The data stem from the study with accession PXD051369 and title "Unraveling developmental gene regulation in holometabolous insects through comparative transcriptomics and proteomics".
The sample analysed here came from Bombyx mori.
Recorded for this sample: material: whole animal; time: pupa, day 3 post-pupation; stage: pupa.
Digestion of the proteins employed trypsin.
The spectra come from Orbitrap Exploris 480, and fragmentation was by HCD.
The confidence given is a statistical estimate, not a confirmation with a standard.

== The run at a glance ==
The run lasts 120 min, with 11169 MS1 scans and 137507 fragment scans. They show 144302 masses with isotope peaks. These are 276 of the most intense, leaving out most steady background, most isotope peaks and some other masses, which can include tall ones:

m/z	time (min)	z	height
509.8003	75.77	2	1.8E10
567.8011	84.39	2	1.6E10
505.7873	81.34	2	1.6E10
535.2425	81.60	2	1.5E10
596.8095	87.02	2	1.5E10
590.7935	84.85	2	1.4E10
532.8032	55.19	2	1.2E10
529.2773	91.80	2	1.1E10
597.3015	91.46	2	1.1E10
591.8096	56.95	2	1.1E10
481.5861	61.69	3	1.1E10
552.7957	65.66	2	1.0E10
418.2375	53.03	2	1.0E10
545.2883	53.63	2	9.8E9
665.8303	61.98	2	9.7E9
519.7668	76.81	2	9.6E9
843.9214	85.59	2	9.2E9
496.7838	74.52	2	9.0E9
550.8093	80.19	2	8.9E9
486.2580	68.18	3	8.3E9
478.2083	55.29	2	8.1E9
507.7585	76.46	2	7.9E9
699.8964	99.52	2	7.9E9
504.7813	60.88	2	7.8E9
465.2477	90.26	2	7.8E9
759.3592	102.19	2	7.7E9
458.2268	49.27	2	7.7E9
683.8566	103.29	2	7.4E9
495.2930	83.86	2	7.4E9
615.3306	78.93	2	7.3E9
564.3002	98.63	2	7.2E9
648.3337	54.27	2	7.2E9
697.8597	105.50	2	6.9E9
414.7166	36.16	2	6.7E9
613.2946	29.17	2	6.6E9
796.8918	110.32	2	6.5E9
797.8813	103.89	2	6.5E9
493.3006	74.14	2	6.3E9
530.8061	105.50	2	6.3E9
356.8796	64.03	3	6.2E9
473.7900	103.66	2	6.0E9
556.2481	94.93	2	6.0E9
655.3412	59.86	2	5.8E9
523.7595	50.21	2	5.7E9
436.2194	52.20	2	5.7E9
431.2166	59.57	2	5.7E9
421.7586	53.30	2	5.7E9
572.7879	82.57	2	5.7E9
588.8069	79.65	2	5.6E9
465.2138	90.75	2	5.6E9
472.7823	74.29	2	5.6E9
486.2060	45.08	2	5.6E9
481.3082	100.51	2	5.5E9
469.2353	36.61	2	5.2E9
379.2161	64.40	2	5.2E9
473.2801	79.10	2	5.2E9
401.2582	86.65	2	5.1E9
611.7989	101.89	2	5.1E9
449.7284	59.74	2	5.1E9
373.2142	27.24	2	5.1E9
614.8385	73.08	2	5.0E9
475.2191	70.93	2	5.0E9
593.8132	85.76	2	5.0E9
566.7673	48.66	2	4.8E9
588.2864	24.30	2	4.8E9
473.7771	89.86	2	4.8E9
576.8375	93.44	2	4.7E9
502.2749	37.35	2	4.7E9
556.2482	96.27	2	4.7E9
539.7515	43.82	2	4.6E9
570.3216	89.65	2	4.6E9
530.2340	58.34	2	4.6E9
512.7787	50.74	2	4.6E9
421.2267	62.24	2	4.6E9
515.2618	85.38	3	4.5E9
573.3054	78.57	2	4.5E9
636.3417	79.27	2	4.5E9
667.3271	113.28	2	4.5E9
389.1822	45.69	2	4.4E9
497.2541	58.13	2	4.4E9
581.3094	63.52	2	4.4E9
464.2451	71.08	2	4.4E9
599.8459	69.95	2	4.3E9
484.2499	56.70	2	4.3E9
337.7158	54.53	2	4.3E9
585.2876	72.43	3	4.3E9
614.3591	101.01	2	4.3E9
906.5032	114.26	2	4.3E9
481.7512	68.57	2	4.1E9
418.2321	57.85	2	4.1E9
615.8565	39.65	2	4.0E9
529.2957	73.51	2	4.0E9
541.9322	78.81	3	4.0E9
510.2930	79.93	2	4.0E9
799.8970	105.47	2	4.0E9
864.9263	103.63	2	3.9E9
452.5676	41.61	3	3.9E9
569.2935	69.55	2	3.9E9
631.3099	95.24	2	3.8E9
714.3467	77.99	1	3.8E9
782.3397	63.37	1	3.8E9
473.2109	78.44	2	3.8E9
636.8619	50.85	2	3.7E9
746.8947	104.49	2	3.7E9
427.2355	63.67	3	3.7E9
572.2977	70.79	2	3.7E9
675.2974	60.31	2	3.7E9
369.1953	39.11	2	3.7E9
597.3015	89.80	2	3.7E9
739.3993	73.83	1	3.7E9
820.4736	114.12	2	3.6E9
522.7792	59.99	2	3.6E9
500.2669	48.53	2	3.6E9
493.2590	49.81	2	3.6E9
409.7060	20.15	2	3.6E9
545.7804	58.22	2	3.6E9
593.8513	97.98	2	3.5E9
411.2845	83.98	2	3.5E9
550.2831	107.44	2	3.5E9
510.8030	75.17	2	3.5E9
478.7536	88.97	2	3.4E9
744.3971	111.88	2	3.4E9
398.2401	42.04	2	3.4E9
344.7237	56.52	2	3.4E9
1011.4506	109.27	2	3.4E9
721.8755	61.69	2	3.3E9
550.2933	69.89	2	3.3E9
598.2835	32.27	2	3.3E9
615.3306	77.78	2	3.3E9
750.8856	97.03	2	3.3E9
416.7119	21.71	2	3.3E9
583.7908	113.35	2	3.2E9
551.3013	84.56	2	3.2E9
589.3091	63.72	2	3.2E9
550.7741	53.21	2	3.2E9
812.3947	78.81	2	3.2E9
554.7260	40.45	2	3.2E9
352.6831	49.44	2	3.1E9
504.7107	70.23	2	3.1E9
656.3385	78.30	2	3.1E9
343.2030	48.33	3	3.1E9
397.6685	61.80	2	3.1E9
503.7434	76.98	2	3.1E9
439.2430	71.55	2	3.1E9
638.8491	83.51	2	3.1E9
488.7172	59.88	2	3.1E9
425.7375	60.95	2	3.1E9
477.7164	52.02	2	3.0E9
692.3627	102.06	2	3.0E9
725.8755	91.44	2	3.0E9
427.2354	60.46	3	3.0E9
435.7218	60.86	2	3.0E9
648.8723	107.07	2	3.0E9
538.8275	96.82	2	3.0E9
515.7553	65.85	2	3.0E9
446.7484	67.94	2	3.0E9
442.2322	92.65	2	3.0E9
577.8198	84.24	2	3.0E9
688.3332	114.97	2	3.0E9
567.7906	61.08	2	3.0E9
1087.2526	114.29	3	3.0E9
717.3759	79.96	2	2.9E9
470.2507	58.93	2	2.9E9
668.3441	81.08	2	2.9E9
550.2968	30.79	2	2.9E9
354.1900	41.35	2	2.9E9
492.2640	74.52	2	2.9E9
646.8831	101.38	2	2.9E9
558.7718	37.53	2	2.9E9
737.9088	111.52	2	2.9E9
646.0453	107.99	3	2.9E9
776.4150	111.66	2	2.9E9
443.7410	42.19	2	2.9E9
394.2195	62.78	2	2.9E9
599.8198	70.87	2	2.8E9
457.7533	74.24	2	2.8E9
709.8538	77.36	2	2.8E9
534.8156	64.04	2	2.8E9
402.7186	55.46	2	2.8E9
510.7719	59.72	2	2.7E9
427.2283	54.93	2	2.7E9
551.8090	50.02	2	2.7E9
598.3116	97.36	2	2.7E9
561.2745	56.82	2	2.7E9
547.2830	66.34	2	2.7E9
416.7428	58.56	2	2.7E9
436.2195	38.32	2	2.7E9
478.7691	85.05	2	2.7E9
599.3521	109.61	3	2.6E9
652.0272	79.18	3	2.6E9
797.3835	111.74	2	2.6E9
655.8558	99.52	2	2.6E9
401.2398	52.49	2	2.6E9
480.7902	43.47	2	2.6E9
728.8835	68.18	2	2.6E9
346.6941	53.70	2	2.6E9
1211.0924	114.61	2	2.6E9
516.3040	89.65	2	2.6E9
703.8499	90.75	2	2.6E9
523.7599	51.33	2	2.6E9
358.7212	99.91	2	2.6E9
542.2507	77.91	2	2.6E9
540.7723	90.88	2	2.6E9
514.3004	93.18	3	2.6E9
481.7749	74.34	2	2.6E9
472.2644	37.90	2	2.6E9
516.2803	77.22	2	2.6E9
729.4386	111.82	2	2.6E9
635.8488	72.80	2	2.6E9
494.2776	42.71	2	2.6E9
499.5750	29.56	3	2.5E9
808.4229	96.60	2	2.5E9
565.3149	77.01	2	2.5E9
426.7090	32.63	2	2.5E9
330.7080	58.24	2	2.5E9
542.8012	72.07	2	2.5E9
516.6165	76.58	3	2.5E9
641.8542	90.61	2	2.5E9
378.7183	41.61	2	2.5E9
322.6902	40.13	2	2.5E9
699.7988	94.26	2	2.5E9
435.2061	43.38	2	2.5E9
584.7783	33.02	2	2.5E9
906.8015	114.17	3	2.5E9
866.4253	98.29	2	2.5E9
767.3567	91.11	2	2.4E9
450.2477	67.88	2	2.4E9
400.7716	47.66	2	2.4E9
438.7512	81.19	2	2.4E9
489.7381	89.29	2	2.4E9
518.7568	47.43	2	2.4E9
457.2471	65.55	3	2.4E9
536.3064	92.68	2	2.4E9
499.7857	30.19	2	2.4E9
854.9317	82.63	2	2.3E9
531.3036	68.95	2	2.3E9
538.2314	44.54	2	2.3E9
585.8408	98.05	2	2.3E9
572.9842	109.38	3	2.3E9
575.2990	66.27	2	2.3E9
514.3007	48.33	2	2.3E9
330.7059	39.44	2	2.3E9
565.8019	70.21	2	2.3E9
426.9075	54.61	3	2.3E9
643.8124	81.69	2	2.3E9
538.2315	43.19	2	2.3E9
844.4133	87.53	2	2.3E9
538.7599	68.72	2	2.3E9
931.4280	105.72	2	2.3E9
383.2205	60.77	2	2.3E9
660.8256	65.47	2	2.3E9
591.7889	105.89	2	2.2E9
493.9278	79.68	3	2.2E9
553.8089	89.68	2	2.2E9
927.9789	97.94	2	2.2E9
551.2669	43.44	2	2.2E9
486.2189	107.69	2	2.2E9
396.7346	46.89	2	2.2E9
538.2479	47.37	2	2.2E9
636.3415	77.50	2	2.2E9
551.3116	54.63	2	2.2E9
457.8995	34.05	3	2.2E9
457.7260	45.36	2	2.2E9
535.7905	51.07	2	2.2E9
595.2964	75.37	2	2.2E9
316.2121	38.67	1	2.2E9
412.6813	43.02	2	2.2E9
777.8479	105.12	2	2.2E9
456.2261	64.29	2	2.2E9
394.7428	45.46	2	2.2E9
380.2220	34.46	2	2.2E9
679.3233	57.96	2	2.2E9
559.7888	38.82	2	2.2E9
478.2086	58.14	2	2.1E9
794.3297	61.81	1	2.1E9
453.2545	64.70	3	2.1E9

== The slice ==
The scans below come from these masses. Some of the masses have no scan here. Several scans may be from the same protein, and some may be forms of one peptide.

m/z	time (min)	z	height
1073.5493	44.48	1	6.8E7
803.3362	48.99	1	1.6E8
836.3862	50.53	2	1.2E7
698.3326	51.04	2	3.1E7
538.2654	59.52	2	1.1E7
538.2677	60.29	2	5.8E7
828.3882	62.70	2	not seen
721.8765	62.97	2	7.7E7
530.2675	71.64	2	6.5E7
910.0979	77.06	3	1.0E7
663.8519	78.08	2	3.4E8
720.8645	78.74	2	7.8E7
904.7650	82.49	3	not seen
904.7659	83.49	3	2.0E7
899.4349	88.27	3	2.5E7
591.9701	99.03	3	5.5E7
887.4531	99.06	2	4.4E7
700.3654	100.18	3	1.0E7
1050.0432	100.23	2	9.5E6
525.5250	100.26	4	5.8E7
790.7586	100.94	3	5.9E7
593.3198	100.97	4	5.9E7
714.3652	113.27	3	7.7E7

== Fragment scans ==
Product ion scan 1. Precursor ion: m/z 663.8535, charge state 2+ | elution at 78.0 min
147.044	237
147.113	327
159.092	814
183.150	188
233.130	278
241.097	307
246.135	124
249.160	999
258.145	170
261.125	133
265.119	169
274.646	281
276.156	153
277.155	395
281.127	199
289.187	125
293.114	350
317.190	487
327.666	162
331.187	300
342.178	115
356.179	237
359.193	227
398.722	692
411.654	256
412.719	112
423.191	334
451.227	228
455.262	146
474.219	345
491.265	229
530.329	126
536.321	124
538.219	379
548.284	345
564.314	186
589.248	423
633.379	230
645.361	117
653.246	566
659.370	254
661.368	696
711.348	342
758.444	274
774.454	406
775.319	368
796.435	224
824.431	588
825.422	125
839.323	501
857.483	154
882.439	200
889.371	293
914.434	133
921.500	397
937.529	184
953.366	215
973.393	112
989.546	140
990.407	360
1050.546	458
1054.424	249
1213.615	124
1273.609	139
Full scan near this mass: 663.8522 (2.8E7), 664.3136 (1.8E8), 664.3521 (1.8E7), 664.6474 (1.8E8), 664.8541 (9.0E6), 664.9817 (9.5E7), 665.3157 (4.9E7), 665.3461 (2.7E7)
Peak annotations: 147.113 (y1), 249.160 (a2), 277.155 (b2), 289.187 (y3), 530.329 (y5), 659.370 (y6), 758.444 (y7), 921.500 (y8), 1050.546 (y9), 1213.615 (y10)
Top candidate: IYEYVEQLAAK (confident, 99%)
Protein: Alanine--glyoxylate aminotransferase 2, mitochondrial (A0A8R1WNA8)

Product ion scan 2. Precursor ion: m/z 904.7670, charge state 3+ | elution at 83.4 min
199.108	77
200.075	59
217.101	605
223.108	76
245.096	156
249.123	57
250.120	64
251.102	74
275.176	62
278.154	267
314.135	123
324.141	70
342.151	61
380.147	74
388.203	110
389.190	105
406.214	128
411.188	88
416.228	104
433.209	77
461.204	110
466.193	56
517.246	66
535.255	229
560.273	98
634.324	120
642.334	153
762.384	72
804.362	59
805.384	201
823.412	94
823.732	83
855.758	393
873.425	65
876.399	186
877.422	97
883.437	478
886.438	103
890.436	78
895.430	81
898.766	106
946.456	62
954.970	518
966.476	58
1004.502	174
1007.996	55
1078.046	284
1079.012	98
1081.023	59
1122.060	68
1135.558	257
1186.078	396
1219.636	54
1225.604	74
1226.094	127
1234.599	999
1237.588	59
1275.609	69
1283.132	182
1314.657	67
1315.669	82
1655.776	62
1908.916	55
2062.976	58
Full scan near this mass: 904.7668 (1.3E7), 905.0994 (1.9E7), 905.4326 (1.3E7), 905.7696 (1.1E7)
Peak annotations: 199.108 (internal PT), 217.101 (a2), 223.108 (internal SY-CO), 245.096 (b2), 251.102 (internal SY), 278.154 (y2), 314.135 (internal PTD), 324.141 (b3-H2O), 342.151 (b3), 388.203 (y3-H2O), 389.190 (y3-NH3), 406.214 (y3), 411.188 (internal PPTD), 461.204 (internal PTDF), 517.246 (y4-H2O), 535.255 (y4), 560.273 (internal PTDFV), 634.324 (y5), 762.384 (y6), 804.362 (b7), 855.758 (y22+++), 873.425 (y7-NH3), 883.437 (prec-CH4SO+++), 890.436 (y7), 898.766 (prec-H2O+++), 946.456 (y16-NH3++), 954.970 (y16++), 1004.502 (y17++), 1078.046 (y18++), 1081.023 (b19-NH3++), 1135.558 (y19++), 1186.078 (y20++), 1225.604 (y21-H2O++), 1226.094 (y21-NH3++), 1234.599 (y21++), 1237.588 (y10), 1283.132 (y22++), 1655.776 (y14), 1908.916 (y16)
Top candidate: M(ox)PPTDFVPRPYTGPSYQQVEQMK (confident, 99%)
Protein: Alanine--glyoxylate aminotransferase 2, mitochondrial (A0A8R1WNA8)

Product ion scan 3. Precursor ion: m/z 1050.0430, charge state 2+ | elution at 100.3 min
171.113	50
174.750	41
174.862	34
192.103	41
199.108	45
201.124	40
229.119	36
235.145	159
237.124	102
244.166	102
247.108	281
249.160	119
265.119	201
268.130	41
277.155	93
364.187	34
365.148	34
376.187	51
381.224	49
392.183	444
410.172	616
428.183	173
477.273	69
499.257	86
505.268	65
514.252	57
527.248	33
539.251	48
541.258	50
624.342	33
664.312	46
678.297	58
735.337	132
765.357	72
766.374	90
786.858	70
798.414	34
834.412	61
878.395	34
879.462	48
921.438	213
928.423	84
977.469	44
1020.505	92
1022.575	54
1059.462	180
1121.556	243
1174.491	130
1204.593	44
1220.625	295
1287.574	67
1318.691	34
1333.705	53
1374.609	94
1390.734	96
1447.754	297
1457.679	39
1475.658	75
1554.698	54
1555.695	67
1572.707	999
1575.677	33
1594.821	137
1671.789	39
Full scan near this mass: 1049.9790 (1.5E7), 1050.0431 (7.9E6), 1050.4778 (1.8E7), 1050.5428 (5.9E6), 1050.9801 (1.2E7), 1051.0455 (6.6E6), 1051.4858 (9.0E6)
Peak annotations: 244.166 (y2), 249.160 (a2), 277.155 (b2), 364.187 (a3), 376.187 (internal DLF), 381.224 (y3), 392.183 (b3), 477.273 (a4), 505.268 (b4), 541.258 (y4), 735.337 (y6), 766.374 (b7), 834.412 (y7), 879.462 (b8), 921.438 (y8), 1020.505 (y9), 1121.556 (y10), 1220.625 (y11), 1333.705 (y12), 1390.734 (y13), 1447.754 (y14), 1594.821 (y15)
Top candidate: YLDLFGGIVTVSVGHC(cam)HPK (confident, 99%)
Protein: Alanine--glyoxylate aminotransferase 2, mitochondrial (A0A8R1WNA8)

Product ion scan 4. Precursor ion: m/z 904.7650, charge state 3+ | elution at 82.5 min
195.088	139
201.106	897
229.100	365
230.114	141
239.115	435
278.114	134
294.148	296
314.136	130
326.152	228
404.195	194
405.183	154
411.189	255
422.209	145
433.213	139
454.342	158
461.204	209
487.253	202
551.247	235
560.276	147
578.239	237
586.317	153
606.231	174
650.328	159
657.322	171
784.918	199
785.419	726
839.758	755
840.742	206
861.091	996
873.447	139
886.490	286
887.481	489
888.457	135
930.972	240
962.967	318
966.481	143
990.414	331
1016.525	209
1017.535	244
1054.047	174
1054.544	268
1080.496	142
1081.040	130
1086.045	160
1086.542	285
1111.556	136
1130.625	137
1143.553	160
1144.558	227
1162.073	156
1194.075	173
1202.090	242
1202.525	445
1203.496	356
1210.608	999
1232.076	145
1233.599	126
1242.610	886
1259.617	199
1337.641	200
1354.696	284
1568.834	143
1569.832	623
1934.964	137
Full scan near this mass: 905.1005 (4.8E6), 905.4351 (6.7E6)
Peak annotations: 201.106 (a2), 229.100 (b2), 294.148 (y2), 314.136 (internal PTD), 326.152 (b3), 404.195 (y3-H2O), 405.183 (y3-NH3), 411.189 (internal PPTD), 422.209 (y3), 461.204 (internal PTDF), 487.253 (y4-CH4SO), 551.247 (y4), 560.276 (internal PTDFV), 650.328 (y5), 657.322 (internal PPTDFV), 861.091 (y22+++), 930.972 (y16-CH4SO++), 962.967 (y16++), 1086.045 (y18++), 1086.542 (y18++ iso1), 1111.556 (y19-CH4SO++), 1143.553 (y19++), 1162.073 (y20-CH4SO++), 1194.075 (y20++), 1210.608 (y21-CH4SO++), 1233.599 (y21-H2O++), 1242.610 (y21++)
Top candidate: MPPTDFVPRPYTGPSYQQVEQM(ox)K (probable, 90%)
Protein: Alanine--glyoxylate aminotransferase 2, mitochondrial (A0A8R1WNA8)

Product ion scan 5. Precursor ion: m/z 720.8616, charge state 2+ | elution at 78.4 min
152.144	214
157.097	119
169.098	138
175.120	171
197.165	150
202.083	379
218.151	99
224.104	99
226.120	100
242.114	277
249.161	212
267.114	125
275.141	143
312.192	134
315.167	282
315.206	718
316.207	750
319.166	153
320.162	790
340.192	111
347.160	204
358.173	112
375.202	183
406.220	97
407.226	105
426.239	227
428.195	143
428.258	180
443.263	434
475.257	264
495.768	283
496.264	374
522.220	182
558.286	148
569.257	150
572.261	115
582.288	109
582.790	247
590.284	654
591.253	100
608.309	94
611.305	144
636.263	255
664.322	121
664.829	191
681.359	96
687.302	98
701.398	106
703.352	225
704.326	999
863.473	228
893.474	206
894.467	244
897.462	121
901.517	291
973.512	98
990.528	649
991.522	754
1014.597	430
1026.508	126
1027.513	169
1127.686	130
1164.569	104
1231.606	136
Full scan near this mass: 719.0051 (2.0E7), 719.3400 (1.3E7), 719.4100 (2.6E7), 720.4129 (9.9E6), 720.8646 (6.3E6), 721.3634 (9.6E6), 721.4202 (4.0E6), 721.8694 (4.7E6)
Peak annotations: 157.097 (b2), 320.162 (b3), 495.768 (y9++), 893.474 (y8), 990.528 (y9)
Top candidate: GVYMPPSITNAYK (probable, 90%)
Protein: Alanine--glyoxylate aminotransferase 2, mitochondrial (A0A8R1WNA8)

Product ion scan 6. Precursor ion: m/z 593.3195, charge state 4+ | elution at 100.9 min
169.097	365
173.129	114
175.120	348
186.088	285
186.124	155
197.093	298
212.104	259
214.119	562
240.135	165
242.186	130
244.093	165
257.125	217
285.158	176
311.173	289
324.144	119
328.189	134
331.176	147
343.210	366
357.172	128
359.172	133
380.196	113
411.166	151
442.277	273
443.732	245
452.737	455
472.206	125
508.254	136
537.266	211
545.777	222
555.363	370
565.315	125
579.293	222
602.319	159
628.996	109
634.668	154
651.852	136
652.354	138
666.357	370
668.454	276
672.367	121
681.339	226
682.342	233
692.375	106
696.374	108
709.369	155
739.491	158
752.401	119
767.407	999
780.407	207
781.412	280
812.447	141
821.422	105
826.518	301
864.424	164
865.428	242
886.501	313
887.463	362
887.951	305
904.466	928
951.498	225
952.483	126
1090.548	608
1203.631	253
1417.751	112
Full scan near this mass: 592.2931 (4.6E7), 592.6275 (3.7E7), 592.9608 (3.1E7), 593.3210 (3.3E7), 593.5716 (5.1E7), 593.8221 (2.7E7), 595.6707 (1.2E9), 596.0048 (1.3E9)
Peak annotations: 175.120 (y1), 186.088 (internal NA), 186.124 (a2), 197.093 (b2-NH3), 214.119 (b2), 242.186 (internal LK), 244.093 (internal DQ), 257.125 (internal NAA), 285.158 (b3), 324.144 (internal WH), 328.189 (internal LDV), 443.732 (y7-H2O++), 452.737 (y7++), 472.206 (internal DQLD), 537.266 (y8-NH3++), 545.777 (y8++), 565.315 (y4), 602.319 (y9++), 634.668 (y15+++), 651.852 (y10++), 652.354 (y10++ iso1), 666.357 (y5), 672.367 (y16+++), 709.369 (y11++), 767.407 (y6), 821.422 (y13-NH3++), 887.463 (y14++), 904.466 (y7), 951.498 (y15++), 1090.548 (y8), 1203.631 (y9)
Top candidate: VNAALKDQLDVLWHTTNLYR (confident, 99%)
Protein: Alanine--glyoxylate aminotransferase 2, mitochondrial (A0A8R1WNA8)
Likely co-fragmented peptide: HLEPFGVMGDLATTMR, charge 3, m/z 592.30; its peaks: 380.196 (b3), 508.254 (y4), 579.293 (y5), 681.339 (b6), 692.375 (y6), 780.407 (b7), 864.424 (y8)

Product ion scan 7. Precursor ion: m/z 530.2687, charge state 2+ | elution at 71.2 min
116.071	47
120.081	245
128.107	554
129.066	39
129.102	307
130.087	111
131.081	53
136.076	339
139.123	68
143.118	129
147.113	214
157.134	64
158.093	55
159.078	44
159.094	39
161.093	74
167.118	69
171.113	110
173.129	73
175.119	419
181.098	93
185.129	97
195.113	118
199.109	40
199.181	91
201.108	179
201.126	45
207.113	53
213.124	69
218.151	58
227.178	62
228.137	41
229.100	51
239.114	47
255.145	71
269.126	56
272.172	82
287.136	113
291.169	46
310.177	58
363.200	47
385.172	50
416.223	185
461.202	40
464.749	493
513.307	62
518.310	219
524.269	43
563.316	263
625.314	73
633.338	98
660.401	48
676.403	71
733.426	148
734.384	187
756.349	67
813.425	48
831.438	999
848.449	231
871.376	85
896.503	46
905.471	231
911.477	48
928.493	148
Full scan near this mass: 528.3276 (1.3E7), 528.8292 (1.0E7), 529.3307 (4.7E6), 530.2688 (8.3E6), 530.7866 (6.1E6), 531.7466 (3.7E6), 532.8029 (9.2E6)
Peak annotations: 120.081 (imm(F)), 158.093 (y1-NH3), 167.118 (internal PP-CO), 171.113 (internal PT-CO), 175.119 (y1), 181.098 (internal PT-H2O), 195.113 (internal PP), 199.109 (internal PT), 201.108 (a2), 229.100 (b2), 255.145 (y2-NH3), 272.172 (y2), 416.223 (y7++), 461.202 (internal PTDF), 464.749 (y8++), 518.310 (y4), 633.338 (y5), 734.384 (y6), 813.425 (y7-H2O), 831.438 (y7), 928.493 (y8)
Top candidate: MPPTDFVPR (confident, 99%)
Protein: Alanine--glyoxylate aminotransferase 2, mitochondrial (A0A8R1WNA8)

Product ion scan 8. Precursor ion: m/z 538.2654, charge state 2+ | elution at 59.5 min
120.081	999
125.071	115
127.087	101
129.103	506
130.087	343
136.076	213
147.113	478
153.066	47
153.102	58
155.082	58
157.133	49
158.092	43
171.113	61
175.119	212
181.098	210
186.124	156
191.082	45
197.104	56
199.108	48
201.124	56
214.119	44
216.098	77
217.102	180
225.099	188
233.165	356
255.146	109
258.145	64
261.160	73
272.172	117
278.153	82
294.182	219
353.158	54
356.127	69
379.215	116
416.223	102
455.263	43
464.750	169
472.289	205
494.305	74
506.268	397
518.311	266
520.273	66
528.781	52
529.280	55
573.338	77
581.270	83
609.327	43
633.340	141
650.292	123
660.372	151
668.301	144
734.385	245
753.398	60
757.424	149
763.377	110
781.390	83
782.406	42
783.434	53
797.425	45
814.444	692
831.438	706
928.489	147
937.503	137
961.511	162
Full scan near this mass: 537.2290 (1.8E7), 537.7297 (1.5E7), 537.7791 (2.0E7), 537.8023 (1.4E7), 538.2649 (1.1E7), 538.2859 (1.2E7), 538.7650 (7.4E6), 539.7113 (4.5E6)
Relative to scan 7, the neutral mass is about 15.99 Da heavier. The peaks in common include that scan's y2, y4, y5, y6, y7, y7++, y8 and y8++.
Peak annotations: 120.081 (imm(F)), 158.092 (y1-NH3), 175.119 (y1), 181.098 (b2-CH4SO), 217.102 (a2), 255.146 (y2-NH3), 272.172 (y2), 416.223 (y7++), 464.750 (y8++), 506.268 (prec-CH4SO++), 518.311 (y4), 633.340 (y5), 734.385 (y6), 831.438 (y7), 928.489 (y8)
Top candidate: M(ox)PPTDFVPR (confident, 99%)
Protein: Alanine--glyoxylate aminotransferase 2, mitochondrial (A0A8R1WNA8)

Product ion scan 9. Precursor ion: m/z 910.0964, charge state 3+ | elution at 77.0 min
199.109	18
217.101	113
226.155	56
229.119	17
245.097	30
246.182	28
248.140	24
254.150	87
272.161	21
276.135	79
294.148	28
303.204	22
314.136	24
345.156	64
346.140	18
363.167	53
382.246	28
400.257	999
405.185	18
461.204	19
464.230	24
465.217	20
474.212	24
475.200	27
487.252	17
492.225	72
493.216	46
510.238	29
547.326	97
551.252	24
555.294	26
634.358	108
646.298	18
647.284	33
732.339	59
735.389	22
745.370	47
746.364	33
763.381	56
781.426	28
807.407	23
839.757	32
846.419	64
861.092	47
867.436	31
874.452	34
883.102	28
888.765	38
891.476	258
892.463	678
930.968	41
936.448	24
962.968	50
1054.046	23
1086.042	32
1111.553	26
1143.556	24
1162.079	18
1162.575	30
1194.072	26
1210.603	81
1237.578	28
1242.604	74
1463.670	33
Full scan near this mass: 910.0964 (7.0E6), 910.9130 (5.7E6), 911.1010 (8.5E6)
Against scan 2, the neutral mass is about 15.99 Da heavier. The peaks in common include that scan's b2. Shifted by that mass, divided by the ion's charge: scan 2's y2 to 294.148, y4 to 551.252, y16++ to 962.968, y18++ to 1086.042, y19++ to 1143.556.
Peak annotations: 217.101 (a2), 245.097 (b2), 276.135 (y4++), 294.148 (y2), 405.185 (y3-NH3), 487.252 (y4-CH4SO), 551.252 (y4), 861.092 (y22+++), 888.765 (prec-CH4SO+++), 930.968 (y16-CH4SO++), 962.968 (y16++), 1054.046 (y18-CH4SO++), 1086.042 (y18++), 1111.553 (y19-CH4SO++), 1143.556 (y19++), 1162.079 (y20-CH4SO++), 1162.575 (y20-CH4SO++ iso1), 1194.072 (y20++), 1210.603 (y21-CH4SO++), 1242.604 (y21++)
Top candidate: M(ox)PPTDFVPRPYTGPSYQQVEQM(ox)K (probable, 90%)
Protein: Alanine--glyoxylate aminotransferase 2, mitochondrial (A0A8R1WNA8)

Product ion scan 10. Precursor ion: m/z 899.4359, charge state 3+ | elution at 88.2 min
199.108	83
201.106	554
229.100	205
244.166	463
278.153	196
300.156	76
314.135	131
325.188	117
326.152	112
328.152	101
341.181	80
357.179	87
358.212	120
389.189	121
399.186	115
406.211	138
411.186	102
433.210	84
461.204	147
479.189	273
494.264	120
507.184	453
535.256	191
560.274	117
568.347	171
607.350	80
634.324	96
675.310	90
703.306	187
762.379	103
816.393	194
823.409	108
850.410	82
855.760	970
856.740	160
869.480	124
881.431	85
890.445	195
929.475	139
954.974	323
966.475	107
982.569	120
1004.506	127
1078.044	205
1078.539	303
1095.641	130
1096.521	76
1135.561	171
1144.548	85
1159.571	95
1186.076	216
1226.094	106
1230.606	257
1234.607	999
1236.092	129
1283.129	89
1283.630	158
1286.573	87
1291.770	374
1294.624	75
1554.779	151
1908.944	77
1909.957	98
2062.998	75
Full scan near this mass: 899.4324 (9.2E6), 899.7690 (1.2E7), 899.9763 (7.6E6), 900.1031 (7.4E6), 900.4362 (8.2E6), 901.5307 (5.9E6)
Relative to scan 4, this peptide measures about 15.99 Da lighter. Shared peaks include scan 4's b2 and b3. Shifted by that mass, divided by the ion's charge: scan 4's y2 to 278.153, y3 to 406.211, y4 to 535.256, y16++ to 954.974, y18++ to 1078.044.
Peak annotations: 201.106 (a2), 229.100 (b2), 278.153 (y2), 314.135 (internal PTD), 326.152 (b3), 357.179 (internal QVE), 389.189 (y3-NH3), 406.211 (y3), 411.186 (internal PPTD), 461.204 (internal PTDF), 535.256 (y4), 560.274 (internal PTDFV), 634.324 (y5), 762.379 (y6), 823.409 (y21+++), 855.760 (y22+++), 890.445 (y7), 954.974 (y16++), 1004.506 (y17++), 1078.044 (y18++), 1078.539 (y18++ iso1), 1135.561 (y19++), 1186.076 (y20++), 1226.094 (y21-NH3++), 1234.607 (y21++), 1283.129 (y22++), 1283.630 (b11-H2O), 1294.624 (y11), 1908.944 (y16), 1909.957 (y16 iso1), 2062.998 (b18)
Top candidate: MPPTDFVPRPYTGPSYQQVEQMK (confident, 99%)
Protein: Alanine--glyoxylate aminotransferase 2, mitochondrial (A0A8R1WNA8)

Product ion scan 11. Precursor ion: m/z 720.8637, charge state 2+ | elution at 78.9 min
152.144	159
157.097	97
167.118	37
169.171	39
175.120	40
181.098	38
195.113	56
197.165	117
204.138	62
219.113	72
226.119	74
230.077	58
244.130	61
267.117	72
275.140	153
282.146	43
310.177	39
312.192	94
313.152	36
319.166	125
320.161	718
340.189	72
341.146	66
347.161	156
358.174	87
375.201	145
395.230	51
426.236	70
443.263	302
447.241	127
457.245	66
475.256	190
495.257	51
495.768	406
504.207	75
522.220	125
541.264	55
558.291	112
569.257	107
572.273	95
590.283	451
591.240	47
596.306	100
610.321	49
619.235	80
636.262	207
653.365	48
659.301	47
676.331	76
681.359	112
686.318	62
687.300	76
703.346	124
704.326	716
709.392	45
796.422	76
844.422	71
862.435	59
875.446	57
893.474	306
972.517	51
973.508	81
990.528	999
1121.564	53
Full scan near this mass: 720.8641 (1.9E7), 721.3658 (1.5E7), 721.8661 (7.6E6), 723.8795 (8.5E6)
The same precursor as scan 5 and at about the same time. Recurring here: that scan's b2, b3, y8, y9 and y9++.
Peak annotations: 157.097 (b2), 282.146 (internal PPS), 310.177 (y2), 320.161 (b3), 395.230 (internal PPSI), 447.241 (y8++), 495.257 (y4), 495.768 (y9++), 596.306 (y5), 610.321 (internal PPSITN), 709.392 (y6), 796.422 (y7), 893.474 (y8), 972.517 (y9-H2O), 973.508 (y9-NH3), 990.528 (y9), 1121.564 (y10)
Top candidate: GVYMPPSITNAYK (confident, 99%)
Protein: Alanine--glyoxylate aminotransferase 2, mitochondrial (A0A8R1WNA8)

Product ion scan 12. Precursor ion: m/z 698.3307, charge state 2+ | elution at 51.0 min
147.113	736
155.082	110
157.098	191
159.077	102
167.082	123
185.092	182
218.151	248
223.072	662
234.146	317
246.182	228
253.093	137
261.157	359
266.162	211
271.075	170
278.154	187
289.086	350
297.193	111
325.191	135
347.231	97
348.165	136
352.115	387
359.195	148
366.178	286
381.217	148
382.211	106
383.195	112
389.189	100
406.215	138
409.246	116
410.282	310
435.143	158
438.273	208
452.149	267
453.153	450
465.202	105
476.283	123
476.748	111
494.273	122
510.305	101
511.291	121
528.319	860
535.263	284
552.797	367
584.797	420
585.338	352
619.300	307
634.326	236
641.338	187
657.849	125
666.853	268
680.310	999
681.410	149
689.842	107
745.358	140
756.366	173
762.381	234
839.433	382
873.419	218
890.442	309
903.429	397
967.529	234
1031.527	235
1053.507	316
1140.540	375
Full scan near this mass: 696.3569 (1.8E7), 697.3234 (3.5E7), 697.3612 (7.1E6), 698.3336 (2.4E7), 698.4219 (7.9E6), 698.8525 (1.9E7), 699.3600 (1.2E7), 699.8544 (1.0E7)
Against scan 10, this peptide measures about 1300.64 Da lighter. The peaks in common include scan 10's y2, y3, y5, y6 and y7.
Peak annotations: 147.113 (y1), 159.077 (b2), 278.154 (y2), 389.189 (y3-NH3), 406.215 (y3), 619.300 (y10++), 634.326 (y5), 745.358 (y6-NH3), 762.381 (y6), 873.419 (y7-NH3), 890.442 (y7), 1053.507 (y8), 1140.540 (y9)
Top candidate: TGPSYQQVEQMK (confident, 99%)
Protein: Alanine--glyoxylate aminotransferase 2, mitochondrial (A0A8R1WNA8)

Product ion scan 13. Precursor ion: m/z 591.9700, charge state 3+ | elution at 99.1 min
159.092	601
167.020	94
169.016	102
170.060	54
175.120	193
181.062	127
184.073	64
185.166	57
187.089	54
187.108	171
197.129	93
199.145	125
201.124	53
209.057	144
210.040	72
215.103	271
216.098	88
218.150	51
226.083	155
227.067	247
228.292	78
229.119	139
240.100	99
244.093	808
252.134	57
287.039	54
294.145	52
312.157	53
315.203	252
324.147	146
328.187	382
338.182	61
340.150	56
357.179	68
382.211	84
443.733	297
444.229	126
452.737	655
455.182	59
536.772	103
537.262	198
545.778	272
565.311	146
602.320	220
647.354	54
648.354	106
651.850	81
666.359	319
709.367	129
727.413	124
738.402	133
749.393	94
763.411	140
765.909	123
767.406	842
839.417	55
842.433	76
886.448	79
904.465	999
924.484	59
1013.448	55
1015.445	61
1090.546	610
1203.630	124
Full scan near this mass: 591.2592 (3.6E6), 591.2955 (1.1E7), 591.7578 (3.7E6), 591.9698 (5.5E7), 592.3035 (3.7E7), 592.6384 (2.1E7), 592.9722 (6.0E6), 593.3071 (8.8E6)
Compared with scan 6, the neutral mass is about 596.36 Da lighter. The peaks in common include scan 6's y7, y7++, y8, y8++, y9, y9++, y10++ and y11++.
Peak annotations: 159.092 (imm(W)), 175.120 (y1), 187.108 (internal DV-CO), 201.124 (internal LD-CO), 215.103 (internal DV), 216.098 (a2), 226.083 (b2-H2O), 227.067 (b2-NH3), 229.119 (internal LD), 244.093 (b2), 324.147 (internal WH), 328.187 (internal LDV), 338.182 (y2), 340.150 (b3-NH3), 357.179 (b3), 443.733 (y7-H2O++), 452.737 (y7++), 455.182 (b4-NH3), 536.772 (y8-H2O++), 537.262 (y8-NH3++), 545.778 (y8++), 565.311 (y4), 602.320 (y9++), 648.354 (y5-H2O), 651.850 (y10++), 666.359 (y5), 709.367 (y11++), 749.393 (y6-H2O), 765.909 (y12++), 767.406 (y6), 886.448 (y7-H2O), 904.465 (y7), 1090.546 (y8), 1203.630 (y9)
Top candidate: DQLDVLWHTTNLYR (confident, 99%)
Protein: Alanine--glyoxylate aminotransferase 2, mitochondrial (A0A8R1WNA8)

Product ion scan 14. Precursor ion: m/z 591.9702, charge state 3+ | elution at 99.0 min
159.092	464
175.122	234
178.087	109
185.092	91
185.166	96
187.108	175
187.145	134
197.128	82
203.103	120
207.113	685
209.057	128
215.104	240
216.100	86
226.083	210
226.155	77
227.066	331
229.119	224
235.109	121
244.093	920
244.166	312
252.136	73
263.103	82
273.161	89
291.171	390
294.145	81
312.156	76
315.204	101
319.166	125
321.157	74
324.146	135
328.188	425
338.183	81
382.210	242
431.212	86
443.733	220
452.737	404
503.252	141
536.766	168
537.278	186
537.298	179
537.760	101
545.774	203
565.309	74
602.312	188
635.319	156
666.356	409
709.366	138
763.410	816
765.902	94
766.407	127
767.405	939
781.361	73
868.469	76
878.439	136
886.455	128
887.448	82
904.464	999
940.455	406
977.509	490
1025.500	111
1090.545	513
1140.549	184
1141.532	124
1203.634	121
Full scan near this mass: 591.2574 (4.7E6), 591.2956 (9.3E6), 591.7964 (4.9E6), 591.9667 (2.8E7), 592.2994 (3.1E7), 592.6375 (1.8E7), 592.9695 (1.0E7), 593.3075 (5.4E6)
Same precursor as scan 13 and at about the same time. Shared peaks include scan 13's y7, y7++, y8, y8++, y9, y9++, y11++ and y12++.
Peak annotations: 159.092 (imm(W)), 175.122 (y1), 185.092 (internal TT-H2O), 187.108 (internal DV-CO), 203.103 (internal TT), 215.104 (internal DV), 216.100 (a2), 226.083 (b2-H2O), 227.066 (b2-NH3), 229.119 (internal LD), 244.093 (b2), 321.157 (y2-NH3), 324.146 (internal WH), 328.188 (internal LDV), 338.183 (y2), 443.733 (y7-H2O++), 452.737 (y7++), 536.766 (y8-H2O++), 545.774 (y8++), 565.309 (y4), 602.312 (y9++), 666.356 (y5), 709.366 (y11++), 765.902 (y12++), 766.407 (y12++ iso1), 767.405 (y6), 886.455 (y7-H2O), 887.448 (y7-NH3), 904.464 (y7), 1090.545 (y8), 1203.634 (y9)
Top candidate: DQLDVLWHTTNLYR (confident, 99%)
Protein: Alanine--glyoxylate aminotransferase 2, mitochondrial (A0A8R1WNA8)

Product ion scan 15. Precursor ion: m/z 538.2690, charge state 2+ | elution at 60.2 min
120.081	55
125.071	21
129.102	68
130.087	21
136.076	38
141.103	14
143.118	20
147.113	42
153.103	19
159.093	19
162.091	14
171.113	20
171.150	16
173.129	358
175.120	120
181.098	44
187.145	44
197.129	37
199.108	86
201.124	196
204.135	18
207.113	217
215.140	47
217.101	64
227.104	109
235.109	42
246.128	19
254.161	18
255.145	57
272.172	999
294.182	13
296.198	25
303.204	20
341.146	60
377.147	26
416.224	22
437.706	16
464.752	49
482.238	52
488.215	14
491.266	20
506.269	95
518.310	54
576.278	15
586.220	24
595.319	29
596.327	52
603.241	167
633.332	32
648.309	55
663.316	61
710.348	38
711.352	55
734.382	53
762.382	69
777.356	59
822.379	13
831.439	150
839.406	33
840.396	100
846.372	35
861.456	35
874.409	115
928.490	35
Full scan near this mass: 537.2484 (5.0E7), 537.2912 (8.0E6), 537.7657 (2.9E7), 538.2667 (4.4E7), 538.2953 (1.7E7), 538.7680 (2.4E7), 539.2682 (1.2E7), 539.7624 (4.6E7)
The same precursor as scan 8. Recurring here: that scan's y2, y4, y5, y6, y7, y7++, y8 and y8++.
Peak annotations: 120.081 (imm(F)), 175.120 (y1), 181.098 (b2-CH4SO), 217.101 (a2), 254.161 (y2-H2O), 255.145 (y2-NH3), 272.172 (y2), 416.224 (y7++), 464.752 (y8++), 506.269 (prec-CH4SO++), 518.310 (y4), 633.332 (y5), 734.382 (y6), 831.439 (y7), 928.490 (y8)
Top candidate: M(ox)PPTDFVPR (confident, 99%)
Protein: Alanine--glyoxylate aminotransferase 2, mitochondrial (A0A8R1WNA8)

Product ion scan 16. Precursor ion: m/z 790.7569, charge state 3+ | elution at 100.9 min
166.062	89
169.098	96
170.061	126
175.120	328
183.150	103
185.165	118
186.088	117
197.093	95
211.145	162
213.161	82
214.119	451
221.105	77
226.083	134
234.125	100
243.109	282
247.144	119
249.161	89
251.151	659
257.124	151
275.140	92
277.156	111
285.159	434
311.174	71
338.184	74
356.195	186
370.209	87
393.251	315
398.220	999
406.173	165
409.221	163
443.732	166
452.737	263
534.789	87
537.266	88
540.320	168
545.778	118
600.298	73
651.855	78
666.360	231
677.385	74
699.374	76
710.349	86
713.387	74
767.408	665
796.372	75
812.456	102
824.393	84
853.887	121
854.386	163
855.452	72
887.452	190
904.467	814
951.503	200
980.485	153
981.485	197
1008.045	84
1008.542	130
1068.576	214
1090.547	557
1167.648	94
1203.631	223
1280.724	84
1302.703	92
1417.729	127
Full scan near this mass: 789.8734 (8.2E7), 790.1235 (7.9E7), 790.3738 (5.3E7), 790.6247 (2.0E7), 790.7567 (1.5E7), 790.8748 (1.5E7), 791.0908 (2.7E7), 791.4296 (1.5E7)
Same neutral mass as scan 6, at another charge and at about the same time. Shared peaks include that scan's y7, y7++, y8, y8++, y9, y10++, y14++ and y15++.
Peak annotations: 175.120 (y1), 185.165 (internal VL-CO), 186.088 (internal NA), 197.093 (b2-NH3), 213.161 (internal VL), 214.119 (b2), 249.161 (internal LY-CO), 257.124 (internal NAA), 277.156 (internal LY), 285.159 (b3), 338.184 (y2), 356.195 (b4), 370.209 (internal NAAL), 443.732 (y7-H2O++), 452.737 (y7++), 534.789 (b10++), 537.266 (y8-NH3++), 545.778 (y8++), 651.855 (y10++), 666.360 (y5), 767.408 (y6), 887.452 (y14++), 904.467 (y7), 951.503 (y15++), 1008.045 (y16++), 1008.542 (b18-NH3++), 1068.576 (b10), 1090.547 (y8), 1167.648 (b11), 1203.631 (y9), 1280.724 (b12), 1302.703 (y10), 1417.729 (y11)
Top candidate: VNAALKDQLDVLWHTTNLYR (confident, 99%)
Protein: Alanine--glyoxylate aminotransferase 2, mitochondrial (A0A8R1WNA8)

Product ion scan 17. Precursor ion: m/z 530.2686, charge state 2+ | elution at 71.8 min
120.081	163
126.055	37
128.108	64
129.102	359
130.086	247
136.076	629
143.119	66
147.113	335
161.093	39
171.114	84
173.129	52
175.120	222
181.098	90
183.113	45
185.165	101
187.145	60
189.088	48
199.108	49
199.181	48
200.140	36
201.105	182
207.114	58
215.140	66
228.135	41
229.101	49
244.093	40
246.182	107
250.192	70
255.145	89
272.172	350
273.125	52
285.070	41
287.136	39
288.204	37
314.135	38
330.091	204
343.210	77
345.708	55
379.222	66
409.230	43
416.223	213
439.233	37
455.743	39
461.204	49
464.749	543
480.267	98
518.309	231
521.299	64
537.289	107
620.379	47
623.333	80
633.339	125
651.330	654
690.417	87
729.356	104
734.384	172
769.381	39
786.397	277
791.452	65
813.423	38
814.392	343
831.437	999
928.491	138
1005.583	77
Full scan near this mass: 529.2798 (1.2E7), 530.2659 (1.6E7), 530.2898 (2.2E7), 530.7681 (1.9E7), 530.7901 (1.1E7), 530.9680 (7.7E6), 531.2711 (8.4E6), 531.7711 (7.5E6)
Same precursor as scan 7. The peaks in common include scan 7's y2, y4, y5, y6, y7, y7++, y8 and y8++.
Peak annotations: 120.081 (imm(F)), 175.120 (y1), 201.105 (a2), 229.101 (b2), 255.145 (y2-NH3), 272.172 (y2), 314.135 (internal PTD), 416.223 (y7++), 455.743 (y8-H2O++), 461.204 (internal PTDF), 464.749 (y8++), 518.309 (y4), 633.339 (y5), 734.384 (y6), 813.423 (y7-H2O), 831.437 (y7), 928.491 (y8)
Top candidate: MPPTDFVPR (confident, 99%)
Protein: Alanine--glyoxylate aminotransferase 2, mitochondrial (A0A8R1WNA8)

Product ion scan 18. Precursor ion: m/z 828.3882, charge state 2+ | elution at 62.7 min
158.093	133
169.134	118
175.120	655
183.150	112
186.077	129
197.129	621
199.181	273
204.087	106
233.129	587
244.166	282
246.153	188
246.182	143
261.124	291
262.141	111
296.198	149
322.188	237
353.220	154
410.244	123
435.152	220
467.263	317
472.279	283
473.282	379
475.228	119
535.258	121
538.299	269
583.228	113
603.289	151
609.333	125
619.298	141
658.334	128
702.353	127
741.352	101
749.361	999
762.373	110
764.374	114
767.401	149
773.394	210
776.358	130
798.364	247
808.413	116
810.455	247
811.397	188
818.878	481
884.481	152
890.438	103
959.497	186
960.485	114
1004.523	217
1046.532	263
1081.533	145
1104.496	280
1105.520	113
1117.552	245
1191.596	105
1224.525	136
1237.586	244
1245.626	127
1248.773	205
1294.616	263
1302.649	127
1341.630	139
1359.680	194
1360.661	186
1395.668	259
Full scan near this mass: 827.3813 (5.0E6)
Against scan 12, this peptide measures about 260.12 Da heavier. Recurring here: that scan's y6, y7 and y10++.
Peak annotations: 233.129 (a2), 261.124 (b2), 535.258 (y4), 603.289 (b6), 619.298 (y10++), 762.373 (y6), 890.438 (y7), 1104.496 (b10-NH3), 1237.586 (y10), 1294.616 (y11), 1395.668 (y12)
Top candidate: PYTGPSYQQVEQMK (confident, 99%)
Protein: Alanine--glyoxylate aminotransferase 2, mitochondrial (A0A8R1WNA8)

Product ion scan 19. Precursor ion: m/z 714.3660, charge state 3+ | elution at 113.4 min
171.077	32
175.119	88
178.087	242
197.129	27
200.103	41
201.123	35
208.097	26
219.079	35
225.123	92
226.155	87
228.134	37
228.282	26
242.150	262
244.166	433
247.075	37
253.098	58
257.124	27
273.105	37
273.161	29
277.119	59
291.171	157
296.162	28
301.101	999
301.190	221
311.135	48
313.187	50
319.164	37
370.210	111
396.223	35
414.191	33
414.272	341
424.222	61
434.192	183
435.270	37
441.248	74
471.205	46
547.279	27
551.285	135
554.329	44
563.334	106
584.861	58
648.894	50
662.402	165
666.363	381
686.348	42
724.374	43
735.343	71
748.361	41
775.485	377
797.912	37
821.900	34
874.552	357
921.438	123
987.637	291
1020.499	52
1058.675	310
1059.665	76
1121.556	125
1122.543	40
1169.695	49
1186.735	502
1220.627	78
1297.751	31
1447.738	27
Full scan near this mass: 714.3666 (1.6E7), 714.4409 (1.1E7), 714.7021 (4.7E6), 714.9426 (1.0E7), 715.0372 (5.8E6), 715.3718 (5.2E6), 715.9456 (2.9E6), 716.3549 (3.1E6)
Against scan 3, this peptide measures about 42.00 Da heavier. The peaks in common include that scan's y2, y6, y8, y9, y10, y11 and y14. Shifted by that mass: that scan's b2 to 319.164, b3 to 434.192, b4 to 547.279.
Peak annotations: 178.087 (a1), 226.155 (y2-H2O), 228.134 (internal GGI), 244.166 (y2), 291.171 (a2), 319.164 (b2), 434.192 (b3), 547.279 (b4), 724.374 (y14++), 735.343 (y6), 797.912 (y15++), 921.438 (y8), 1020.499 (y9), 1121.556 (y10), 1220.627 (y11), 1447.738 (y14)
Top candidate: (ac)-YLDLFGGIVTVSVGHC(cam)HPK (probable, 85%)
Protein: Alanine--glyoxylate aminotransferase 2, mitochondrial (A0A8R1WNA8)

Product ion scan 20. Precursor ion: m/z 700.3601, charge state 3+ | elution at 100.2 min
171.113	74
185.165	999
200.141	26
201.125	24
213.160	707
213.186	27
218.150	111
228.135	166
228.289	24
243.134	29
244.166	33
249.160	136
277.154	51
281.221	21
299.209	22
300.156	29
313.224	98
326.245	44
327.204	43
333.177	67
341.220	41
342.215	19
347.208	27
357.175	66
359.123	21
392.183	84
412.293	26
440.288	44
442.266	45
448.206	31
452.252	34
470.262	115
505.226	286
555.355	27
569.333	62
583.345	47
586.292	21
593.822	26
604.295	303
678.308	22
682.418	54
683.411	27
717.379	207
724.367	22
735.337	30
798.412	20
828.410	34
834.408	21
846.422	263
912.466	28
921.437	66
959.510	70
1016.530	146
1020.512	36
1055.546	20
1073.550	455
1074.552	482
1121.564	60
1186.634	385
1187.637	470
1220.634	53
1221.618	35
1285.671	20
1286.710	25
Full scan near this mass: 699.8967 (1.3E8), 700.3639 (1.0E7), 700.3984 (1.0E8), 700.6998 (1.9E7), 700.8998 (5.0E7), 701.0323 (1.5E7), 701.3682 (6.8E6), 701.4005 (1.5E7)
The same neutral mass as scan 3, at another charge and at about the same time. The peaks in common include that scan's b3, y2, y6, y7, y8, y9, y10 and y11.
Peak annotations: 244.166 (y2), 249.160 (a2), 277.154 (b2), 392.183 (b3), 678.308 (y5), 724.367 (y14++), 735.337 (y6), 834.408 (y7), 921.437 (y8), 959.510 (y18-H2O++), 1020.512 (y9), 1121.564 (y10), 1220.634 (y11)
Top candidate: YLDLFGGIVTVSVGHC(cam)HPK (probable, 90%)
Protein: Alanine--glyoxylate aminotransferase 2, mitochondrial (A0A8R1WNA8)
Likely co-fragmented peptide: LVLGGLEIVGDDAK, charge 2, m/z 699.90; its peaks: 213.160 (b2), 218.150 (y2), 326.245 (b3), 333.177 (y3), 440.288 (b5), 448.206 (y4), 505.226 (y5), 604.295 (y6), 682.418 (b7), 717.379 (y7), 846.422 (y8), 1016.530 (y10), 1073.550 (y11), 1186.634 (y12)

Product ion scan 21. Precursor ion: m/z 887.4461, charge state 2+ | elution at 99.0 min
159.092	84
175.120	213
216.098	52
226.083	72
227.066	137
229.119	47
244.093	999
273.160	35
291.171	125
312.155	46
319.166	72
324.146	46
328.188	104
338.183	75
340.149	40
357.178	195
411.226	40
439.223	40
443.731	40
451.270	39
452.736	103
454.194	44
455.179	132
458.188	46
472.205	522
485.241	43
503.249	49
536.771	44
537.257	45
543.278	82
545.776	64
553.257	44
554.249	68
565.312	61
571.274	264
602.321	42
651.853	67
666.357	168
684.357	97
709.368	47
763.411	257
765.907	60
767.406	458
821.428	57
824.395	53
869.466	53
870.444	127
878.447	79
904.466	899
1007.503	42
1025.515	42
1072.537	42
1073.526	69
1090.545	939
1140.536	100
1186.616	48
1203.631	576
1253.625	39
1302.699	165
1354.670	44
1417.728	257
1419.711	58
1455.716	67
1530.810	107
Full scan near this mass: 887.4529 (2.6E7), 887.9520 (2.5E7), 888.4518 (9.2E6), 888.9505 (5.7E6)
The same neutral mass as scan 13, at another charge and at about the same time. Shared peaks include scan 13's y7++, y8, y8++, y9, y9++, y10++, y11++ and y12++.
Peak annotations: 159.092 (imm(W)), 175.120 (y1), 216.098 (a2), 226.083 (b2-H2O), 227.066 (b2-NH3), 229.119 (internal LD), 244.093 (b2), 324.146 (internal WH), 328.188 (internal LDV), 338.183 (y2), 340.149 (b3-NH3), 357.178 (b3), 443.731 (y7-H2O++), 451.270 (y3), 452.736 (y7++), 454.194 (b4-H2O), 455.179 (b4-NH3), 472.205 (b4), 536.771 (y8-H2O++), 543.278 (a5), 545.776 (y8++), 553.257 (b5-H2O), 554.249 (b5-NH3), 565.312 (y4), 571.274 (b5), 602.321 (y9++), 651.853 (y10++), 666.357 (y5), 684.357 (b6), 709.368 (y11++), 765.907 (y12++), 767.406 (y6), 821.428 (y13-NH3++), 870.444 (b7), 878.447 (prec-H2O++), 904.466 (y7), 1007.503 (b8), 1072.537 (y8-H2O), 1073.526 (y8-NH3), 1090.545 (y8), 1203.631 (y9), 1302.699 (y10), 1417.728 (y11), 1530.810 (y12)
Top candidate: DQLDVLWHTTNLYR (probable, 90%)
Protein: Alanine--glyoxylate aminotransferase 2, mitochondrial (A0A8R1WNA8)

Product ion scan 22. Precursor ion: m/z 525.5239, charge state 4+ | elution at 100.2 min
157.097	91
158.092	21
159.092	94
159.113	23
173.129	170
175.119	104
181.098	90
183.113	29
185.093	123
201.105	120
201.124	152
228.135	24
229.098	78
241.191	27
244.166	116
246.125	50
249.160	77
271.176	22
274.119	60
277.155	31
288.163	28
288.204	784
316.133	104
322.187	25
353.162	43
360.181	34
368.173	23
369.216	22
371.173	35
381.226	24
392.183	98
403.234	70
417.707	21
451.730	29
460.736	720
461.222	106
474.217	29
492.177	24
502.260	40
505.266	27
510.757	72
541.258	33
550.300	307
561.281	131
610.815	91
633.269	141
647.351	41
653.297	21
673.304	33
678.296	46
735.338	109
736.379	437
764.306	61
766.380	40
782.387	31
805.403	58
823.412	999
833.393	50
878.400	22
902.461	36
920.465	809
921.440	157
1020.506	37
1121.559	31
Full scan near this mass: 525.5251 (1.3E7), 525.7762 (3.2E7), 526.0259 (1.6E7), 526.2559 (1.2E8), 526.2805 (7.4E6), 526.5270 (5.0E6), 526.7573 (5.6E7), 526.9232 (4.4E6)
Same neutral mass as scan 3, at another charge and at about the same time. The peaks in common include that scan's b7, y2, y3, y4, y6, y8, y9 and y10.
Peak annotations: 244.166 (y2), 249.160 (a2), 277.155 (b2), 368.173 (y6++), 381.226 (y3), 392.183 (b3), 417.707 (y7++), 461.222 (y8++), 505.266 (b4), 510.757 (y9++), 541.258 (y4), 561.281 (y10++), 610.815 (y11++), 735.338 (y6), 766.380 (b7), 921.440 (y8), 1020.506 (y9), 1121.559 (y10)
Top candidate: YLDLFGGIVTVSVGHC(cam)HPK (confident, 99%)
Protein: Alanine--glyoxylate aminotransferase 2, mitochondrial (A0A8R1WNA8)
Likely co-fragmented peptide: MPSWFDLR, charge 2, m/z 526.26; its peaks: 175.119 (y1), 288.204 (y2), 316.133 (b3), 403.234 (y3), 550.300 (y4), 736.379 (y5), 764.306 (b6), 823.412 (y6), 920.465 (y7)

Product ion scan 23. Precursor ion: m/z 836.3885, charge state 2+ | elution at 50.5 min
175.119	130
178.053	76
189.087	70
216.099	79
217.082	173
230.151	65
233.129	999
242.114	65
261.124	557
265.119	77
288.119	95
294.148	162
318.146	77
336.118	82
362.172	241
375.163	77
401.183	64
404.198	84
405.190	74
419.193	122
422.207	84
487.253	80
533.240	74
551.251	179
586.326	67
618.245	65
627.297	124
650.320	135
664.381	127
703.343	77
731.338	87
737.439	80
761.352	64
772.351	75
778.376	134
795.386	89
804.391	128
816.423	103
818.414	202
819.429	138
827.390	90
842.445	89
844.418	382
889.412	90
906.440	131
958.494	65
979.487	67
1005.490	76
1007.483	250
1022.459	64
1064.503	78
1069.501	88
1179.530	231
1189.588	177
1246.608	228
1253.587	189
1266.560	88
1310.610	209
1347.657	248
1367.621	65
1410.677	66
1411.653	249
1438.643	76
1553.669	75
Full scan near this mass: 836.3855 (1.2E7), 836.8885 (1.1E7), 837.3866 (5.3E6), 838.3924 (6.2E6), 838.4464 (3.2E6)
Against scan 18, this peptide measures about 16.00 Da heavier. Recurring here: that scan's b2. Moved by the same mass, divided by the ion's charge: that scan's y4 to 551.251, y6 to 778.376, y7 to 906.440, y10 to 1253.587, y10++ to 627.297.
Peak annotations: 230.151 (y2-CH4SO), 233.129 (a2), 242.114 (internal GPS), 261.124 (b2), 265.119 (internal YT), 294.148 (y2), 362.172 (b3), 401.183 (b4-H2O), 404.198 (y3-H2O), 419.193 (b4), 422.207 (y3), 487.253 (y4-CH4SO), 533.240 (y4-H2O), 551.251 (y4), 627.297 (y10++), 650.320 (y5), 703.343 (internal PSYQQV), 761.352 (y6-NH3), 778.376 (y6), 804.391 (prec-CH4SO++), 827.390 (prec-H2O++), 842.445 (y7-CH4SO), 889.412 (y7-NH3), 906.440 (y7), 1022.459 (b9), 1069.501 (y8), 1189.588 (y10-CH4SO), 1246.608 (y11-CH4SO), 1253.587 (y10), 1310.610 (y11), 1347.657 (y12-CH4SO), 1411.653 (y12)
Top candidate: PYTGPSYQQVEQM(ox)K (confident, 99%)
Protein: Alanine--glyoxylate aminotransferase 2, mitochondrial (A0A8R1WNA8)

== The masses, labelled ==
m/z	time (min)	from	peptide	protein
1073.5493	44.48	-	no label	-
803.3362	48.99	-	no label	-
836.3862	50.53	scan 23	PYTGPSYQQVEQM(ox)K	Alanine--glyoxylate aminotransferase 2, mitochondrial (A0A8R1WNA8)
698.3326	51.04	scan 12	TGPSYQQVEQMK	Alanine--glyoxylate aminotransferase 2, mitochondrial (A0A8R1WNA8)
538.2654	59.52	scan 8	M(ox)PPTDFVPR	Alanine--glyoxylate aminotransferase 2, mitochondrial (A0A8R1WNA8)
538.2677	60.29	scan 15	M(ox)PPTDFVPR	Alanine--glyoxylate aminotransferase 2, mitochondrial (A0A8R1WNA8)
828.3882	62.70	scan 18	PYTGPSYQQVEQMK	Alanine--glyoxylate aminotransferase 2, mitochondrial (A0A8R1WNA8)
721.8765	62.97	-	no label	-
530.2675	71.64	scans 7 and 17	MPPTDFVPR	Alanine--glyoxylate aminotransferase 2, mitochondrial (A0A8R1WNA8)
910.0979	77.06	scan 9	M(ox)PPTDFVPRPYTGPSYQQVEQM(ox)K	Alanine--glyoxylate aminotransferase 2, mitochondrial (A0A8R1WNA8)
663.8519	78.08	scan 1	IYEYVEQLAAK	Alanine--glyoxylate aminotransferase 2, mitochondrial (A0A8R1WNA8)
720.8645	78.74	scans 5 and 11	GVYMPPSITNAYK	Alanine--glyoxylate aminotransferase 2, mitochondrial (A0A8R1WNA8)
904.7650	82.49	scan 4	MPPTDFVPRPYTGPSYQQVEQM(ox)K	Alanine--glyoxylate aminotransferase 2, mitochondrial (A0A8R1WNA8)
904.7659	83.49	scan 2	M(ox)PPTDFVPRPYTGPSYQQVEQMK	Alanine--glyoxylate aminotransferase 2, mitochondrial (A0A8R1WNA8)
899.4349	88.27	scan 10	MPPTDFVPRPYTGPSYQQVEQMK	Alanine--glyoxylate aminotransferase 2, mitochondrial (A0A8R1WNA8)
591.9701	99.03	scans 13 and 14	DQLDVLWHTTNLYR	Alanine--glyoxylate aminotransferase 2, mitochondrial (A0A8R1WNA8)
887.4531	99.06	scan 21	DQLDVLWHTTNLYR	Alanine--glyoxylate aminotransferase 2, mitochondrial (A0A8R1WNA8)
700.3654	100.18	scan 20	YLDLFGGIVTVSVGHC(cam)HPK	Alanine--glyoxylate aminotransferase 2, mitochondrial (A0A8R1WNA8)
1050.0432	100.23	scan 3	YLDLFGGIVTVSVGHC(cam)HPK	Alanine--glyoxylate aminotransferase 2, mitochondrial (A0A8R1WNA8)
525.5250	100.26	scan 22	YLDLFGGIVTVSVGHC(cam)HPK	Alanine--glyoxylate aminotransferase 2, mitochondrial (A0A8R1WNA8)
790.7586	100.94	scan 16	VNAALKDQLDVLWHTTNLYR	Alanine--glyoxylate aminotransferase 2, mitochondrial (A0A8R1WNA8)
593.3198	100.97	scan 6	VNAALKDQLDVLWHTTNLYR	Alanine--glyoxylate aminotransferase 2, mitochondrial (A0A8R1WNA8)
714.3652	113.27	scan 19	(ac)-YLDLFGGIVTVSVGHC(cam)HPK	Alanine--glyoxylate aminotransferase 2, mitochondrial (A0A8R1WNA8)

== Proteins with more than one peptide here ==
- Scans 1, 2, 3, 4, 5, 6, 7, 8, 9, 10, 11, 12, 13, 14, 15, 16, 17, 18, 19, 20, 21, 22 and 23: 9 peptides of Alanine--glyoxylate aminotransferase 2, mitochondrial (A0A8R1WNA8). These scans cover residues 21-56, 77-115 and 119-129 of its 859 residues.